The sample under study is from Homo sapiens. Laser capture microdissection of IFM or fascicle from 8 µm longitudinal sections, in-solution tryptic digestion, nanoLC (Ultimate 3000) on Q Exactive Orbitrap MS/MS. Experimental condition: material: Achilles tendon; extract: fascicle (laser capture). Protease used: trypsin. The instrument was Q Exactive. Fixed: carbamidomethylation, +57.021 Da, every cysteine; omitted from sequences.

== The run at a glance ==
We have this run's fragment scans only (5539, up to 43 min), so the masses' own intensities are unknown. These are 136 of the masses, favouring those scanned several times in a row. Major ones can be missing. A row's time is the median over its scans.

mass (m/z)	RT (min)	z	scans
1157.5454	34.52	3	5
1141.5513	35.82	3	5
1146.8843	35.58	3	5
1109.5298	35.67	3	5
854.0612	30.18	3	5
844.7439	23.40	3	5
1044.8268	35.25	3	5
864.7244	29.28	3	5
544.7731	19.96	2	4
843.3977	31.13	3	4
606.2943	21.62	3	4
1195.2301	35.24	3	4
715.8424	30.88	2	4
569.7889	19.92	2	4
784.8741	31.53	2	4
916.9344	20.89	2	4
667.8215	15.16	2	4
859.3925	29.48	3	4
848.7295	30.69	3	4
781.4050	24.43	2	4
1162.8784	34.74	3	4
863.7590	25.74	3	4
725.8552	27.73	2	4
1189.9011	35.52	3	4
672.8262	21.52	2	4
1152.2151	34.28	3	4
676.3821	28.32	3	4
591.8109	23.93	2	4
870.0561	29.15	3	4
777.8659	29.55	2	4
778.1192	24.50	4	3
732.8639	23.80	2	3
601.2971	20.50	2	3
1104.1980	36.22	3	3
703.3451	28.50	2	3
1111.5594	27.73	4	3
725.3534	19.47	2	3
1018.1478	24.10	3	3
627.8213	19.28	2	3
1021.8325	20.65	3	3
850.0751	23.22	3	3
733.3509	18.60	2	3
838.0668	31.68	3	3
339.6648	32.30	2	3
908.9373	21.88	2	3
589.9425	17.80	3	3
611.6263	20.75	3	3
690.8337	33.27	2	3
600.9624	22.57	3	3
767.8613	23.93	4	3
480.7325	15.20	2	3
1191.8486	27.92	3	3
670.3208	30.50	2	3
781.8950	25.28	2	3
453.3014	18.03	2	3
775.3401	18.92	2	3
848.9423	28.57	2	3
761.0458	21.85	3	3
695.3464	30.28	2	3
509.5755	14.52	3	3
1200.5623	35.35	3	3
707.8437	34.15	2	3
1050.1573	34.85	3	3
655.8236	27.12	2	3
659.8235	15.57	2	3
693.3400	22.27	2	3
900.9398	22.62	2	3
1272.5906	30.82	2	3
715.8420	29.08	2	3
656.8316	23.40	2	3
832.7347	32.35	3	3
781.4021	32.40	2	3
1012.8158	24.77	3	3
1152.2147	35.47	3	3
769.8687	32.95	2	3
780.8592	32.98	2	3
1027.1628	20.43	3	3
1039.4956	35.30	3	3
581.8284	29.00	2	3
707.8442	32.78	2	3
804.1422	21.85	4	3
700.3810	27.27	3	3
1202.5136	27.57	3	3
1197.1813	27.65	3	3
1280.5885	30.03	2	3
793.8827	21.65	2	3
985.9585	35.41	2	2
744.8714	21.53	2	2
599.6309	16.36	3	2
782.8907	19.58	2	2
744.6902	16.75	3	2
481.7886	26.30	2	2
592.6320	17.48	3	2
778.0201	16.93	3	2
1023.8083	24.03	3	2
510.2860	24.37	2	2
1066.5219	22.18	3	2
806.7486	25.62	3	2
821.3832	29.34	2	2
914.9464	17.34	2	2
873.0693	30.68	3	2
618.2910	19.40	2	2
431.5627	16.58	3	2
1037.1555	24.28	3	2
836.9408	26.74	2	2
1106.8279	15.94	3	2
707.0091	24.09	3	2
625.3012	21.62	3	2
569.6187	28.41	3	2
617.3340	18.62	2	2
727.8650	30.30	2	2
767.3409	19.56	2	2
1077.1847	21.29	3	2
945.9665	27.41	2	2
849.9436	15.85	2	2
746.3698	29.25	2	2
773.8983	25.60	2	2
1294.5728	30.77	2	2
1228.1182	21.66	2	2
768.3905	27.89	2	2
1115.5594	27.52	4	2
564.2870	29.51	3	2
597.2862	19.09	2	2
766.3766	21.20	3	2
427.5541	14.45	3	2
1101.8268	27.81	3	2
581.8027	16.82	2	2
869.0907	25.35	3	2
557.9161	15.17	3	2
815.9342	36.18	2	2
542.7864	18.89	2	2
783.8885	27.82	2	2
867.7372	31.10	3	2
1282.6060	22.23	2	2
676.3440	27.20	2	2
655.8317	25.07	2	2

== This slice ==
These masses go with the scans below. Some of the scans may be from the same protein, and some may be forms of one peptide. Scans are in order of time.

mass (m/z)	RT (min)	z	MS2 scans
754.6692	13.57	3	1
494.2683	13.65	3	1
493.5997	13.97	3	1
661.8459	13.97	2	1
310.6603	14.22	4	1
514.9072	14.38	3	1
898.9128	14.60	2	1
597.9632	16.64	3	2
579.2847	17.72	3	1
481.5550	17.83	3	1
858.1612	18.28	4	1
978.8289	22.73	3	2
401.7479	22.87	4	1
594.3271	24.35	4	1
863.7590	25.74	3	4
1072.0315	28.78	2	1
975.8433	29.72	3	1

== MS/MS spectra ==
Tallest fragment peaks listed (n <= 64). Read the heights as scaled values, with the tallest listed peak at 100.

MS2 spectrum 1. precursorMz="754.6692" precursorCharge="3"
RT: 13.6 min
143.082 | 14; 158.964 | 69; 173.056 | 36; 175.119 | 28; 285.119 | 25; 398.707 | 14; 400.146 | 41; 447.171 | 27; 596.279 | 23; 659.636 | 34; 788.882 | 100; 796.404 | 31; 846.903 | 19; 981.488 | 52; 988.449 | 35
Ions assigned: 175.12 -> y1, 796.40 -> y7, 398.71 -> y7++, 981.49 -> y9, 788.88 -> y15++, 988.45 -> y19++, 173.06 -> b2, 400.15 -> b4, 285.12 -> internal GNP(ox), 596.28 -> internal PP(ox)GRDG
What it could be: {"DGNP(ox)GNDGPP(ox)GRDGQP(ox)GHKGER": "speculative, 35%"}

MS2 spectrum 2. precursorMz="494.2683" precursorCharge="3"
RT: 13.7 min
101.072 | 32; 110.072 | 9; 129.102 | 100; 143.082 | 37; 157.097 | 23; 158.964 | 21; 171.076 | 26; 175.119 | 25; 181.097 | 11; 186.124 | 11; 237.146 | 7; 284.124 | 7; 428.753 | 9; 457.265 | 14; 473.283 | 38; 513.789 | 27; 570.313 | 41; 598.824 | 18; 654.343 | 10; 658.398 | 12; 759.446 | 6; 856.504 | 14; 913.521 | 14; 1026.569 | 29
Ions assigned: 175.12 -> y1, 473.28 -> y4, 237.15 -> y4++, 658.40 -> y6, 759.45 -> y7, 856.50 -> y8, 428.75 -> y8++, 913.52 -> y9, 457.27 -> y9++, 1026.57 -> y10, 513.79 -> y10++, 570.31 -> y11++, 598.82 -> y12++, 157.10 -> b2, 654.34 -> y13-NH3++, 129.10 -> a2, 143.08 -> internal GP(ox)-CO, 171.08 -> internal GP(ox), 186.12 -> internal GK, 284.12 -> internal GP(ox)P(ox), 101.07 -> Q immonium
What it could be: {"GVQGP(ox)P(ox)GPTGKP(ox)GKR": "fair, 75%"}

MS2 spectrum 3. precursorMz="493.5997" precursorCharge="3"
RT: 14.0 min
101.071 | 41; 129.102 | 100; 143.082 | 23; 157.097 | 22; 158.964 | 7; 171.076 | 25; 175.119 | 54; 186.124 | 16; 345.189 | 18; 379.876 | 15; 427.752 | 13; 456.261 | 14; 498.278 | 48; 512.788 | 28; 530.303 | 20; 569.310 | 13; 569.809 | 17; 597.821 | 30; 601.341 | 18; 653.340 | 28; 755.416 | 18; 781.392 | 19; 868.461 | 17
Ions assigned: 175.12 -> y1, 427.75 -> y8++, 456.26 -> y9++, 512.79 -> y10++, 569.31 -> y11++, 597.82 -> y12++, 157.10 -> b2, 653.34 -> y13-NH3++, 129.10 -> a2, 143.08 -> internal GP(ox)-CO, 171.08 -> internal GP(ox), 186.12 -> internal GK, 101.07 -> Q immonium, 569.81 -> y11++ M+1
What it could be: {"GVQGP(ox)P(ox)GPAGKP(ox)GRR": "fair, 70%"}

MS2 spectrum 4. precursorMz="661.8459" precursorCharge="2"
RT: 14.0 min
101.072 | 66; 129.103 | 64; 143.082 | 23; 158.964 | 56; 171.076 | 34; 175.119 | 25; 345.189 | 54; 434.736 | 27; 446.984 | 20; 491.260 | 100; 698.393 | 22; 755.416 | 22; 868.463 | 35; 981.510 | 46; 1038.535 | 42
Ions assigned: 175.12 -> y1, 345.19 -> y3, 698.39 -> y7, 755.42 -> y8, 868.46 -> y9, 434.74 -> y9++, 981.51 -> y10, 491.26 -> y10++, 1038.54 -> y11, 129.10 -> a2, 143.08 -> internal GP(ox)-CO, 171.08 -> internal GP(ox), 101.07 -> Q immonium
What it could be: {"GVQGP(ox)P(ox)GPAGKP(ox)GR": "fair, 75%"}

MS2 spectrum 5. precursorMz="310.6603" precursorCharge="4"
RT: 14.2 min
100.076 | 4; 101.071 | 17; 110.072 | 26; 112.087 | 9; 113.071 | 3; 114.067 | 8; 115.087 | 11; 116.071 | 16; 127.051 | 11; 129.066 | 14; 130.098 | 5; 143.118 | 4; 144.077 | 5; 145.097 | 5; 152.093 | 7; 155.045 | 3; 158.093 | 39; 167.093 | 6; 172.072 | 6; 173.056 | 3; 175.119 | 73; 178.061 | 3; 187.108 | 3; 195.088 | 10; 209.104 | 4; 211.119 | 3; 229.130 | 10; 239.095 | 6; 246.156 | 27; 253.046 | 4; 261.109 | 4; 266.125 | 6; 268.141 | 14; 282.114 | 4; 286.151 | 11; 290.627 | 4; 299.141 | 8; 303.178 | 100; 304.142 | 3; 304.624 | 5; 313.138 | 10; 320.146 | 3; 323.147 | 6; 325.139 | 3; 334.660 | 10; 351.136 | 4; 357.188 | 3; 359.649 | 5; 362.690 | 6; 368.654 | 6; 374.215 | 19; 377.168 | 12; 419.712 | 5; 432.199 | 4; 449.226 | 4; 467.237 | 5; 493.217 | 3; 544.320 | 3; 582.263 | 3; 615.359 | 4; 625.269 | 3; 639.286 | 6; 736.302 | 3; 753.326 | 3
Ions assigned: 175.12 -> y1, 246.16 -> y2, 303.18 -> y3, 152.09 -> y3++, 374.22 -> y4, 544.32 -> y6, 615.36 -> y7, 172.07 -> b2, 625.27 -> b6, 313.14 -> b6++, 753.33 -> b8, 377.17 -> b8++, 158.09 -> y1-NH3, 229.13 -> y2-NH3, 286.15 -> y3-NH3, 357.19 -> y4-NH3, 155.05 -> b2-NH3, 304.62 -> b6-NH3++, 736.30 -> b8-NH3, 368.65 -> b8-NH3++, 144.08 -> a2, 101.07 -> internal AG-CO, 129.07 -> internal AG, 173.06 -> internal GD, 110.07 -> H immonium, 112.09 -> R-NH3 immonium
What it could be: {"NGDKGH(ox)AGLAGAR": "fair, 70%"}

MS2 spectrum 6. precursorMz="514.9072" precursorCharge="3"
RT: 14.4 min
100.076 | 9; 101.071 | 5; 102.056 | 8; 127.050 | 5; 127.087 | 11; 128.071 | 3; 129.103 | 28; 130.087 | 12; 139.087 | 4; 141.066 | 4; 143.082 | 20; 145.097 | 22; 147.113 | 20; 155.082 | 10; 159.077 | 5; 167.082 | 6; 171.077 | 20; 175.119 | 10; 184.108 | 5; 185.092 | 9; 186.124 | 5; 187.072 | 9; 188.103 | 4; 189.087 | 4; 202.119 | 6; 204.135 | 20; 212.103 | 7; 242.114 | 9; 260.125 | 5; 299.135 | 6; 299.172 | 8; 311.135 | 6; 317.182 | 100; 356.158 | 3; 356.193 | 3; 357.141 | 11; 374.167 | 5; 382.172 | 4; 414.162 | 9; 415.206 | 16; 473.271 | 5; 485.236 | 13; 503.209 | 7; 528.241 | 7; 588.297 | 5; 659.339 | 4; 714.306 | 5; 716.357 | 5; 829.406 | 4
Ions assigned: nothing assigned
What it could be: no peptide assigned

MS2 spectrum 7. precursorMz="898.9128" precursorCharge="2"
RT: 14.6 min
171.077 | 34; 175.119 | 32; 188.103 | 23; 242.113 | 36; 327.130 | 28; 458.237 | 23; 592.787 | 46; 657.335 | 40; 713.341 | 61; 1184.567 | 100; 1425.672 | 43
Ions assigned: 175.12 -> y1, 458.24 -> y4, 657.34 -> y7, 1184.57 -> y13, 592.79 -> y13++, 1425.67 -> y16, 713.34 -> y16++, 171.08 -> internal P(ox)G, 242.11 -> internal GAP(ox)
What it could be: {"GDAGAP(ox)GAP(ox)GGKGDAGAPGER": "tentative, 40%"}

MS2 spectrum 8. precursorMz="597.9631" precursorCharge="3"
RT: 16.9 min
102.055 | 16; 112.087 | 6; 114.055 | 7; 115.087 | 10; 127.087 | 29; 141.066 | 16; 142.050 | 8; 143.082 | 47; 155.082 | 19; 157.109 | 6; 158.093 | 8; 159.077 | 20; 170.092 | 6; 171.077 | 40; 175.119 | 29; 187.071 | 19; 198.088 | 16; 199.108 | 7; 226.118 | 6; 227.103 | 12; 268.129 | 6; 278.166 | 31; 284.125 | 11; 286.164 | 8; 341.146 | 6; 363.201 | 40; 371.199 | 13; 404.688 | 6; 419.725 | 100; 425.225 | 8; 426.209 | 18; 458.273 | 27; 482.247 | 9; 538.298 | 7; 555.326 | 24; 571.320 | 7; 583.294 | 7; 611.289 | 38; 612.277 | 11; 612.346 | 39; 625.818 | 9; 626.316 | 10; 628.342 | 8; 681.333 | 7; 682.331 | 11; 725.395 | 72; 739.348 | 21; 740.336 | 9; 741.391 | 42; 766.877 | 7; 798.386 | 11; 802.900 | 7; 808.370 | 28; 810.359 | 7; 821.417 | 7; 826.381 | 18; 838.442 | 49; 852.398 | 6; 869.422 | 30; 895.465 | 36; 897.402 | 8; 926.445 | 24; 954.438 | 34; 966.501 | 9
Ions assigned: 175.12 -> y1, 458.27 -> y4, 555.33 -> y5, 278.17 -> y5++, 612.35 -> y6, 725.40 -> y7, 363.20 -> y7++, 838.44 -> y8, 419.73 -> y8++, 895.47 -> y9, 966.50 -> y10, 425.23 -> b4, 482.25 -> b5, 611.29 -> b6, 682.33 -> b7, 739.35 -> b8, 826.38 -> b9, 954.44 -> b11, 157.11 -> y1-H2O, 158.09 -> y1-NH3, 538.30 -> y5-NH3, 821.42 -> y8-NH3, 808.37 -> b9-H2O, 404.69 -> b9-H2O++, 583.29 -> a6, 798.39 -> a9, 926.45 -> a11, 127.09 -> internal GP-CO, 141.07 -> internal SA-H2O, 143.08 -> internal GP(ox)-CO, 155.08 -> internal GP, 159.08 -> internal SA, 171.08 -> internal GP(ox), 187.07 -> internal GE, 199.11 -> internal P(ox)P(ox)-CO, 227.10 -> internal P(ox)P(ox), 268.13 -> internal P(ox)GP, 284.13 -> internal GP(ox)P(ox), 341.15 -> internal GP(ox)P(ox)G, 102.06 -> E immonium, 112.09 -> R-NH3 immonium
What it could be: {"RGPNGEAGSAGP(ox)P(ox)GPP(ox)GLR": "fair, 65%", "RGPNGEAGSAGPP(ox)GP(ox)P(ox)GLR": "speculative, 5%"}

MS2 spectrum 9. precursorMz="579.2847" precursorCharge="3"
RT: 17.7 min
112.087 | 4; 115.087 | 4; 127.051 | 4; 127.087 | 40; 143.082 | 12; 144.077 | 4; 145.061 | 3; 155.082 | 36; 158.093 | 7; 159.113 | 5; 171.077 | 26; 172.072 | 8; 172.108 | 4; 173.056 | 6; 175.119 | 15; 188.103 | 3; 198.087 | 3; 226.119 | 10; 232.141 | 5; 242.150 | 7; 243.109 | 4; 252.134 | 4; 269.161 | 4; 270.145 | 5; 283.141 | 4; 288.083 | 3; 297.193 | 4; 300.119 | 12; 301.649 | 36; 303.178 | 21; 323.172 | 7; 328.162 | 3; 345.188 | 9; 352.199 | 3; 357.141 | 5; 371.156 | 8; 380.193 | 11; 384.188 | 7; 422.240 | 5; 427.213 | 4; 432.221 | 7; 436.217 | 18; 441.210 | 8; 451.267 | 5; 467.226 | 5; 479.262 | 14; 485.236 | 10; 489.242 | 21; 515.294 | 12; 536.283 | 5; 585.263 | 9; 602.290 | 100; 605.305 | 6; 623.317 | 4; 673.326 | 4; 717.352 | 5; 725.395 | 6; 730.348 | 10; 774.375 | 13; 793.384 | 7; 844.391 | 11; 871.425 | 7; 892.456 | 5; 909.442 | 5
Ions assigned: 175.12 -> y1, 232.14 -> y2, 303.18 -> y3, 432.22 -> y4, 489.24 -> y5, 602.29 -> y6, 301.65 -> y6++, 673.33 -> y7, 730.35 -> y8, 844.39 -> y9, 155.08 -> b2, 252.13 -> b3, 380.19 -> b5, 479.26 -> b6, 536.28 -> b7, 623.32 -> b8, 793.38 -> b10, 892.46 -> b11, 158.09 -> y1-NH3, 585.26 -> y6-NH3, 328.16 -> y7-H2O++, 605.31 -> b8-H2O, 127.09 -> a2, 352.20 -> a5, 451.27 -> a6, 127.05 -> internal GS-H2O, 143.08 -> internal P(ox)G-CO, 144.08 -> internal NG-CO, 145.06 -> internal GS, 171.08 -> internal P(ox)G, 172.07 -> internal NG, 226.12 -> internal PGA, 243.11 -> internal NGA, 270.15 -> internal P(ox)GV, 300.12 -> internal P(ox)GE, 323.17 -> internal PPGA, 371.16 -> internal AP(ox)GE, 384.19 -> internal P(ox)GVN, 422.24 -> internal PPGAV, 441.21 -> internal P(ox)GVNG, 112.09 -> R-NH3 immonium
What it could be: {"GPPGAVGSP(ox)GVNGAP(ox)GEAGR": "fair, 75%"}

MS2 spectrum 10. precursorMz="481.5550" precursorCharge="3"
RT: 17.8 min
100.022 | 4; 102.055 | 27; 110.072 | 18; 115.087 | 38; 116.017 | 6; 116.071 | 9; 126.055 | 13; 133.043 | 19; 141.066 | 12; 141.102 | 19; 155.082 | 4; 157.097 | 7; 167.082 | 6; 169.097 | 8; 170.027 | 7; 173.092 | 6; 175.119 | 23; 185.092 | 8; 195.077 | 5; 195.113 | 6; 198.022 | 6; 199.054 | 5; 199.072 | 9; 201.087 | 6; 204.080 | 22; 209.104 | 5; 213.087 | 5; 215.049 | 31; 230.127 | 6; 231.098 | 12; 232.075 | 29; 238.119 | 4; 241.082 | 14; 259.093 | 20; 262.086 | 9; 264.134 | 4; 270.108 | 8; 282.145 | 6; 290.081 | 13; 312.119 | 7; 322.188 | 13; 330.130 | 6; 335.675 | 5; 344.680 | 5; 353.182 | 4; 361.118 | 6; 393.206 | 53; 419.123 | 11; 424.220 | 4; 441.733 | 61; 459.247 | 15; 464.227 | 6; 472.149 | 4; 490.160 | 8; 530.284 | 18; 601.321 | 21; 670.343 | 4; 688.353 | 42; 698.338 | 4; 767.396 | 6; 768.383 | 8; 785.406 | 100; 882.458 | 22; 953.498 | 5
Ions assigned: 175.12 -> y1, 322.19 -> y2, 459.25 -> y3, 230.13 -> y3++, 530.28 -> y4, 601.32 -> y5, 688.35 -> y6, 344.68 -> y6++, 785.41 -> y7, 393.21 -> y7++, 882.46 -> y8, 441.73 -> y8++, 953.50 -> y9, 232.08 -> b2, 361.12 -> b3, 490.16 -> b4, 670.34 -> y6-H2O, 335.68 -> y6-H2O++, 767.40 -> y7-H2O, 768.38 -> y7-NH3, 472.15 -> b4-H2O, 204.08 -> a2, 141.10 -> internal AP-CO, 157.10 -> internal PS-CO, 167.08 -> internal PS-H2O, 169.10 -> internal AP, 173.09 -> internal EA-CO, 185.09 -> internal PS, 195.11 -> internal PP, 201.09 -> internal EA, 209.10 -> internal AH, 231.10 -> internal EE-CO, 241.08 -> internal EE-H2O, 259.09 -> internal EE, 262.09 -> internal CE-CO, 264.13 -> internal PPS-H2O, 282.15 -> internal PPS, 290.08 -> internal CE, 312.12 -> internal EEA-H2O, 330.13 -> internal EEA, 353.18 -> internal APPS, 419.12 -> internal CEE, 424.22 -> internal PPSAA, 464.23 -> internal PSAAH, 102.06 -> E immonium, 110.07 -> H immonium, 133.04 -> C(cam) immonium
What it could be: {"ACEEAPPSAAHFR": "firm, 99%"}

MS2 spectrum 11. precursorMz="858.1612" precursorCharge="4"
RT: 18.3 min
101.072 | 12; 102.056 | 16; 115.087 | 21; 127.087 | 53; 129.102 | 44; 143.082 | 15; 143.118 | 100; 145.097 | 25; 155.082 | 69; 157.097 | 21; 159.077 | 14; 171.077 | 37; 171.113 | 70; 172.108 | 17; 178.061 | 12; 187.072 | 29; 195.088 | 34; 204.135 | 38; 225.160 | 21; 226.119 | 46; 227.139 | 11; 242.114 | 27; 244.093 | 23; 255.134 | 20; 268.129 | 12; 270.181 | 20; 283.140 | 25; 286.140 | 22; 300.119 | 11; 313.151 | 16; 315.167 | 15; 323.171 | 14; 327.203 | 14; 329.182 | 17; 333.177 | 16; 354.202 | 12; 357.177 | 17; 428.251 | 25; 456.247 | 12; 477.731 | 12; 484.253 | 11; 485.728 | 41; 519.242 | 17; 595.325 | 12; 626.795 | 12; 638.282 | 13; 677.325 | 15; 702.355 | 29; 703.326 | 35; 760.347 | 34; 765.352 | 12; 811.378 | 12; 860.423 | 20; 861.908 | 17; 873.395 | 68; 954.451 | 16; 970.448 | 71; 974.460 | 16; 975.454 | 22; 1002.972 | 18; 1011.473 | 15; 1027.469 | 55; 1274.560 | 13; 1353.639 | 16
Ions assigned: 204.14 -> y2, 333.18 -> y3, 519.24 -> y5, 703.33 -> y7, 760.35 -> y8, 873.40 -> y9, 970.45 -> y10, 485.73 -> y10++, 1027.47 -> y11, 626.80 -> y13++, 811.38 -> y18++, 171.11 -> b2, 270.18 -> b3, 327.20 -> b4, 456.25 -> b5, 129.10 -> y1-H2O, 315.17 -> y3-H2O, 143.12 -> a2, 428.25 -> a5, 226.12 -> internal GPA, 242.11 -> internal PGS, 268.13 -> internal GPP(ox), 283.14 -> internal GPQ, 286.14 -> internal VGE, 313.15 -> internal PAGS, 323.17 -> internal PGPA, 101.07 -> Q immonium, 102.06 -> E immonium
What it could be: {"GLVGEPGPAGSKGESGNKGEPGSAGPQGPP(ox)GPSGEEGK": "tentative, 40%"}

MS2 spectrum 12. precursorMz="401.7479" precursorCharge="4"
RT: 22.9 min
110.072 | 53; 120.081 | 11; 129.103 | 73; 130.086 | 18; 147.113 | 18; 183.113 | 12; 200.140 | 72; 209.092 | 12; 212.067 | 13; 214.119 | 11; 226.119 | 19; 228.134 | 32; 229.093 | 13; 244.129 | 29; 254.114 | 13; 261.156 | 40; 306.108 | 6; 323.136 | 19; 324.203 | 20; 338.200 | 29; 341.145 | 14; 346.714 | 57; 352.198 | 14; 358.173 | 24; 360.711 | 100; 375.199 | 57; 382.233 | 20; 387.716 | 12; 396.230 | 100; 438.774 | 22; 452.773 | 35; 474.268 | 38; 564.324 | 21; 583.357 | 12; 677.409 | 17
Ions assigned: 147.11 -> y1, 261.16 -> y2, 375.20 -> y3, 474.27 -> y4, 228.13 -> b2, 583.36 -> b5, 360.71 -> b6++, 396.23 -> b7++, 452.77 -> b8++, 129.10 -> y1-H2O, 130.09 -> y1-NH3, 244.13 -> y2-NH3, 358.17 -> y3-NH3, 352.20 -> b6-NH3++, 387.72 -> b7-NH3++, 200.14 -> a2, 214.12 -> internal VN, 229.09 -> internal NN, 110.07 -> H immonium
What it could be: {"NLKNLHALILVNNK": "firm, 99%"}

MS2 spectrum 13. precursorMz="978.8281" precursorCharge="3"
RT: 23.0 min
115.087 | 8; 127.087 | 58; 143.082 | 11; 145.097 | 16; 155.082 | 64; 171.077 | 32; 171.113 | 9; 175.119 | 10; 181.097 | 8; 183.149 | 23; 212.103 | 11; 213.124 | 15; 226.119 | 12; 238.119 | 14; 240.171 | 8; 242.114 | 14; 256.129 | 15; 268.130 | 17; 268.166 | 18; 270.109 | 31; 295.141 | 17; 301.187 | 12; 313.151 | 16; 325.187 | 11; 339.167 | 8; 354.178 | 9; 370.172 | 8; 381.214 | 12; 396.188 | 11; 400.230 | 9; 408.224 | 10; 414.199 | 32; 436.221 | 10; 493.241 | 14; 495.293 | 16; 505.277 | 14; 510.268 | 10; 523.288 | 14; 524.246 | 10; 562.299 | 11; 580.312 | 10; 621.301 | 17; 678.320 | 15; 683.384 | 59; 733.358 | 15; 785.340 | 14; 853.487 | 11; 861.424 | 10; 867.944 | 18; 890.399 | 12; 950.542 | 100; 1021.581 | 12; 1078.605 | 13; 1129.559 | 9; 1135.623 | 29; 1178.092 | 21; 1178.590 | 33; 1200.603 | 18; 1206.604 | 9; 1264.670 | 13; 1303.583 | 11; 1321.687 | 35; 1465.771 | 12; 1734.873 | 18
Ions assigned: 175.12 -> y1, 400.23 -> y4, 683.38 -> y7, 853.49 -> y9, 950.54 -> y10, 1021.58 -> y11, 1078.61 -> y12, 1135.62 -> y13, 1264.67 -> y14, 1321.69 -> y15, 1734.87 -> y19, 867.94 -> y19++, 1129.56 -> y25++, 1178.09 -> y26++, 1206.60 -> y27++, 155.08 -> b2, 256.13 -> b3, 313.15 -> b4, 523.29 -> b6, 580.31 -> b7, 1200.60 -> b14, 238.12 -> b3-H2O, 295.14 -> b4-H2O, 505.28 -> b6-H2O, 562.30 -> b7-H2O, 127.09 -> a2, 495.29 -> a6, 143.08 -> internal P(ox)G-CO, 171.08 -> internal P(ox)G, 171.11 -> internal IG, 226.12 -> internal GPA, 242.11 -> internal QP(ox), 268.13 -> internal GPP(ox), 268.17 -> internal GPI, 325.19 -> internal GPIG, 339.17 -> internal P(ox)GPA, 354.18 -> internal PAGQ, 370.17 -> internal AGQP(ox), 381.21 -> internal IGPP(ox), 396.19 -> internal P(ox)GPAG, 414.20 -> internal P(ox)GDK, 436.22 -> internal PP(ox)GPA, 493.24 -> internal PP(ox)GPAG, 524.25 -> internal P(ox)GPAGQ, 1178.59 -> y26++ M+1
What it could be: {"GPTGPIGPP(ox)GPAGQP(ox)GDKGEGGAPGLP(ox)GIAGPR": "fair, 70%"}

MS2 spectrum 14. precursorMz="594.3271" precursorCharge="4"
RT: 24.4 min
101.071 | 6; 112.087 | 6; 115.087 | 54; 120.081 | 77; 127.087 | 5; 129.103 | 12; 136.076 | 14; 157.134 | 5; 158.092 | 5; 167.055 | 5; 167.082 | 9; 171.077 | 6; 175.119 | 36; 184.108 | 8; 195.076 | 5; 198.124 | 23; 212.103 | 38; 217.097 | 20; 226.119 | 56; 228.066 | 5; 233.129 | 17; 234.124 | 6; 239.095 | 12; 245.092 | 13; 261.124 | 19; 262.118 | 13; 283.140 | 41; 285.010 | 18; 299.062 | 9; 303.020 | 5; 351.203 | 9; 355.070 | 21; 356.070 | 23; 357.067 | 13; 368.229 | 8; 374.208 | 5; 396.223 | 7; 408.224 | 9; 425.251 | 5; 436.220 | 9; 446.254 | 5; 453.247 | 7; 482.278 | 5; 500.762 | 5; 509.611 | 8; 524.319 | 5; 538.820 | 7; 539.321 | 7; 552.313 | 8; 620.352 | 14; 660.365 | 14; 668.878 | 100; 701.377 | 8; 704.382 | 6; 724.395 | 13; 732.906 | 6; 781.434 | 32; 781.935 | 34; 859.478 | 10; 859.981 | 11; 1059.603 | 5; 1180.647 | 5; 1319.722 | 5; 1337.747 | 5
Ions assigned: 175.12 -> y1, 425.25 -> y6++, 482.28 -> y7++, 538.82 -> y8++, 620.35 -> y9++, 668.88 -> y10++, 446.25 -> y10+++, 732.91 -> y11++, 781.43 -> y12++, 859.48 -> y14++, 262.12 -> b2, 158.09 -> y1-NH3, 704.38 -> y5-NH3, 1059.60 -> y8-NH3, 1319.72 -> y10-NH3, 660.37 -> y10-NH3++, 724.40 -> y11-NH3++, 245.09 -> b2-NH3, 234.12 -> a2, 283.14 -> internal PNA, 374.21 -> internal PYL, 396.22 -> internal PNAI, 453.25 -> internal PNAIG, 552.31 -> internal PNAIGV, 101.07 -> Q immonium, 112.09 -> R-NH3 immonium, 120.08 -> F immonium, 136.08 -> Y immonium, 539.32 -> y8++ M+1, 781.94 -> y12++ M+1, 859.98 -> y14++ M+1
What it could be: {"FNPNAIGVPQPYLNKLNYRR": "firm, 99%"}

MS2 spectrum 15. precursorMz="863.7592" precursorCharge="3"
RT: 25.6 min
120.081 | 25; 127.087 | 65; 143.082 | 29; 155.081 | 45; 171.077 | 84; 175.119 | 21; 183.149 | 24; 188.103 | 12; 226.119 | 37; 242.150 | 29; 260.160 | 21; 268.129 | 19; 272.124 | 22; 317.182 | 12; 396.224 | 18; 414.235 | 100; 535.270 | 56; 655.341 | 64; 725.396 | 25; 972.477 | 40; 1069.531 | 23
Ions assigned: 260.16 -> y2, 317.18 -> y3, 414.24 -> y4, 655.34 -> y7, 972.48 -> y10, 1069.53 -> y11, 535.27 -> y11++, 242.15 -> y2-H2O, 396.22 -> y4-H2O, 127.09 -> internal GP-CO, 143.08 -> internal P(ox)G-CO, 155.08 -> internal GP, 171.08 -> internal P(ox)G, 226.12 -> internal GPA, 268.13 -> internal GPP(ox), 120.08 -> F immonium
What it could be: {"GSDGSVGPVGPAGPIGSAGPP(ox)GFP(ox)GAPGP(ox)K": "speculative, 35%"}

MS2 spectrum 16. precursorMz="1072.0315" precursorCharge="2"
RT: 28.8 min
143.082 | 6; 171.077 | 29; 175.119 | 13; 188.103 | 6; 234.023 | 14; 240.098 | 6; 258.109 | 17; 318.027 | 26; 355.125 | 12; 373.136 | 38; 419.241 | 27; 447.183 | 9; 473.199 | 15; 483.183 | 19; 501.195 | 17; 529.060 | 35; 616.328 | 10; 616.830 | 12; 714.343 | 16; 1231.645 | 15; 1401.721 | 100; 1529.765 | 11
Ions assigned: 175.12 -> y1, 419.24 -> y3, 1231.65 -> y11, 616.33 -> y11++, 1401.72 -> y13, 1529.77 -> y15, 240.10 -> internal P(ox)GS-H2O, 258.11 -> internal P(ox)GS, 373.14 -> internal P(ox)GSD, 501.20 -> internal P(ox)GSDGA, 616.83 -> y11++ M+1
What it could be: {"AGLP(ox)GSDGAP(ox)GPP(ox)GTSLMLPFR": "speculative, 35%"}

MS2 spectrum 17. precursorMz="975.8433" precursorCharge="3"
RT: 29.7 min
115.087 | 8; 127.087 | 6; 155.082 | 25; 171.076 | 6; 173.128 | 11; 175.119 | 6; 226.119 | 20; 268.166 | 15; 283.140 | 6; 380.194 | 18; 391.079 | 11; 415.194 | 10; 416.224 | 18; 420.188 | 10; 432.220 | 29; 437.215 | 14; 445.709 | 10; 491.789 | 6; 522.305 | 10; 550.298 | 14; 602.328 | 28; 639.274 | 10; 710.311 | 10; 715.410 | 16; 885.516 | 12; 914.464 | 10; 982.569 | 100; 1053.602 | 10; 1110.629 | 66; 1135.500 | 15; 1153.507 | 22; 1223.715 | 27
Ions assigned: 175.12 -> y1, 432.22 -> y4, 602.33 -> y6, 715.41 -> y7, 885.52 -> y9, 982.57 -> y10, 491.79 -> y10++, 1053.60 -> y11, 1110.63 -> y12, 1223.72 -> y13, 155.08 -> b2, 1153.51 -> b14, 415.19 -> y4-NH3, 639.27 -> b8-H2O, 710.31 -> b9-H2O, 1135.50 -> b14-H2O, 127.09 -> a2, 171.08 -> internal P(ox)G, 226.12 -> internal PQ, 268.17 -> internal PGI, 283.14 -> internal GPQ, 380.19 -> internal PGPQ, 437.22 -> internal PGPQG, 550.30 -> internal PGPQGL
What it could be: {"GPSGEAGTAGPP(ox)GTPGPQGLLGAPGILGLP(ox)GSR": "speculative, 35%"}

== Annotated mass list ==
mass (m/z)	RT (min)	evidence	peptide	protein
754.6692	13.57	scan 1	DGNP(ox)GNDGPP(ox)GRDGQP(ox)GHKGER (only a guess)	COL1A2, if the peptide is right
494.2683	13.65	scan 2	GVQGP(ox)P(ox)GPTGKP(ox)GKR (uncertain)	COL11A1, if the peptide is right
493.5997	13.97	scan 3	GVQGP(ox)P(ox)GPAGKP(ox)GRR (uncertain)	COL5A1, if the peptide is right
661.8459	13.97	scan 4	GVQGP(ox)P(ox)GPAGKP(ox)GR (uncertain)	COL5A1, if the peptide is right
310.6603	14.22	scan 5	NGDKGH(ox)AGLAGAR (uncertain)	COL1A2, if the peptide is right
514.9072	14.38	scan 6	unlabelled	-
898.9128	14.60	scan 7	GDAGAP(ox)GAP(ox)GGKGDAGAPGER (only a guess)	COL3A1, if the peptide is right
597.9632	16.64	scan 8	RGPNGEAGSAGP(ox)P(ox)GPP(ox)GLR (uncertain)	COL1A2, if the peptide is right
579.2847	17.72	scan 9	GPPGAVGSP(ox)GVNGAP(ox)GEAGR (uncertain)	COL1A2, if the peptide is right
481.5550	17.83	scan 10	ACEEAPPSAAHFR	CILP
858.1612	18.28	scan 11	GLVGEPGPAGSKGESGNKGEPGSAGPQGPP(ox)GPSGEEGK (only a guess)	COL1A2, if the peptide is right
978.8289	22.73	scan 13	GPTGPIGPP(ox)GPAGQP(ox)GDKGEGGAPGLP(ox)GIAGPR (uncertain)	COL3A1, if the peptide is right
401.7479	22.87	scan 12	NLKNLHALILVNNK	DCN
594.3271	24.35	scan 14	FNPNAIGVPQPYLNKLNYRR	CILP
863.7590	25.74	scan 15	GSDGSVGPVGPAGPIGSAGPP(ox)GFP(ox)GAPGP(ox)K (only a guess)	COL1A2, if the peptide is right
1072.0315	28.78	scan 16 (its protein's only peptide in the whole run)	AGLP(ox)GSDGAP(ox)GPP(ox)GTSLMLPFR (only a guess)	COL11A2, if the peptide is right (rests on one peptide)
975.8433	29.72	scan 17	GPSGEAGTAGPP(ox)GTPGPQGLLGAPGILGLP(ox)GSR (only a guess)	COL1A2, if the peptide is right

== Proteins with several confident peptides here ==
- Scans 10 and 14: 2 peptides of Cartilage intermediate layer protein 1 (CILP, O75339). These scans cover residues 842-861 and 901-913 of its 1184 residues.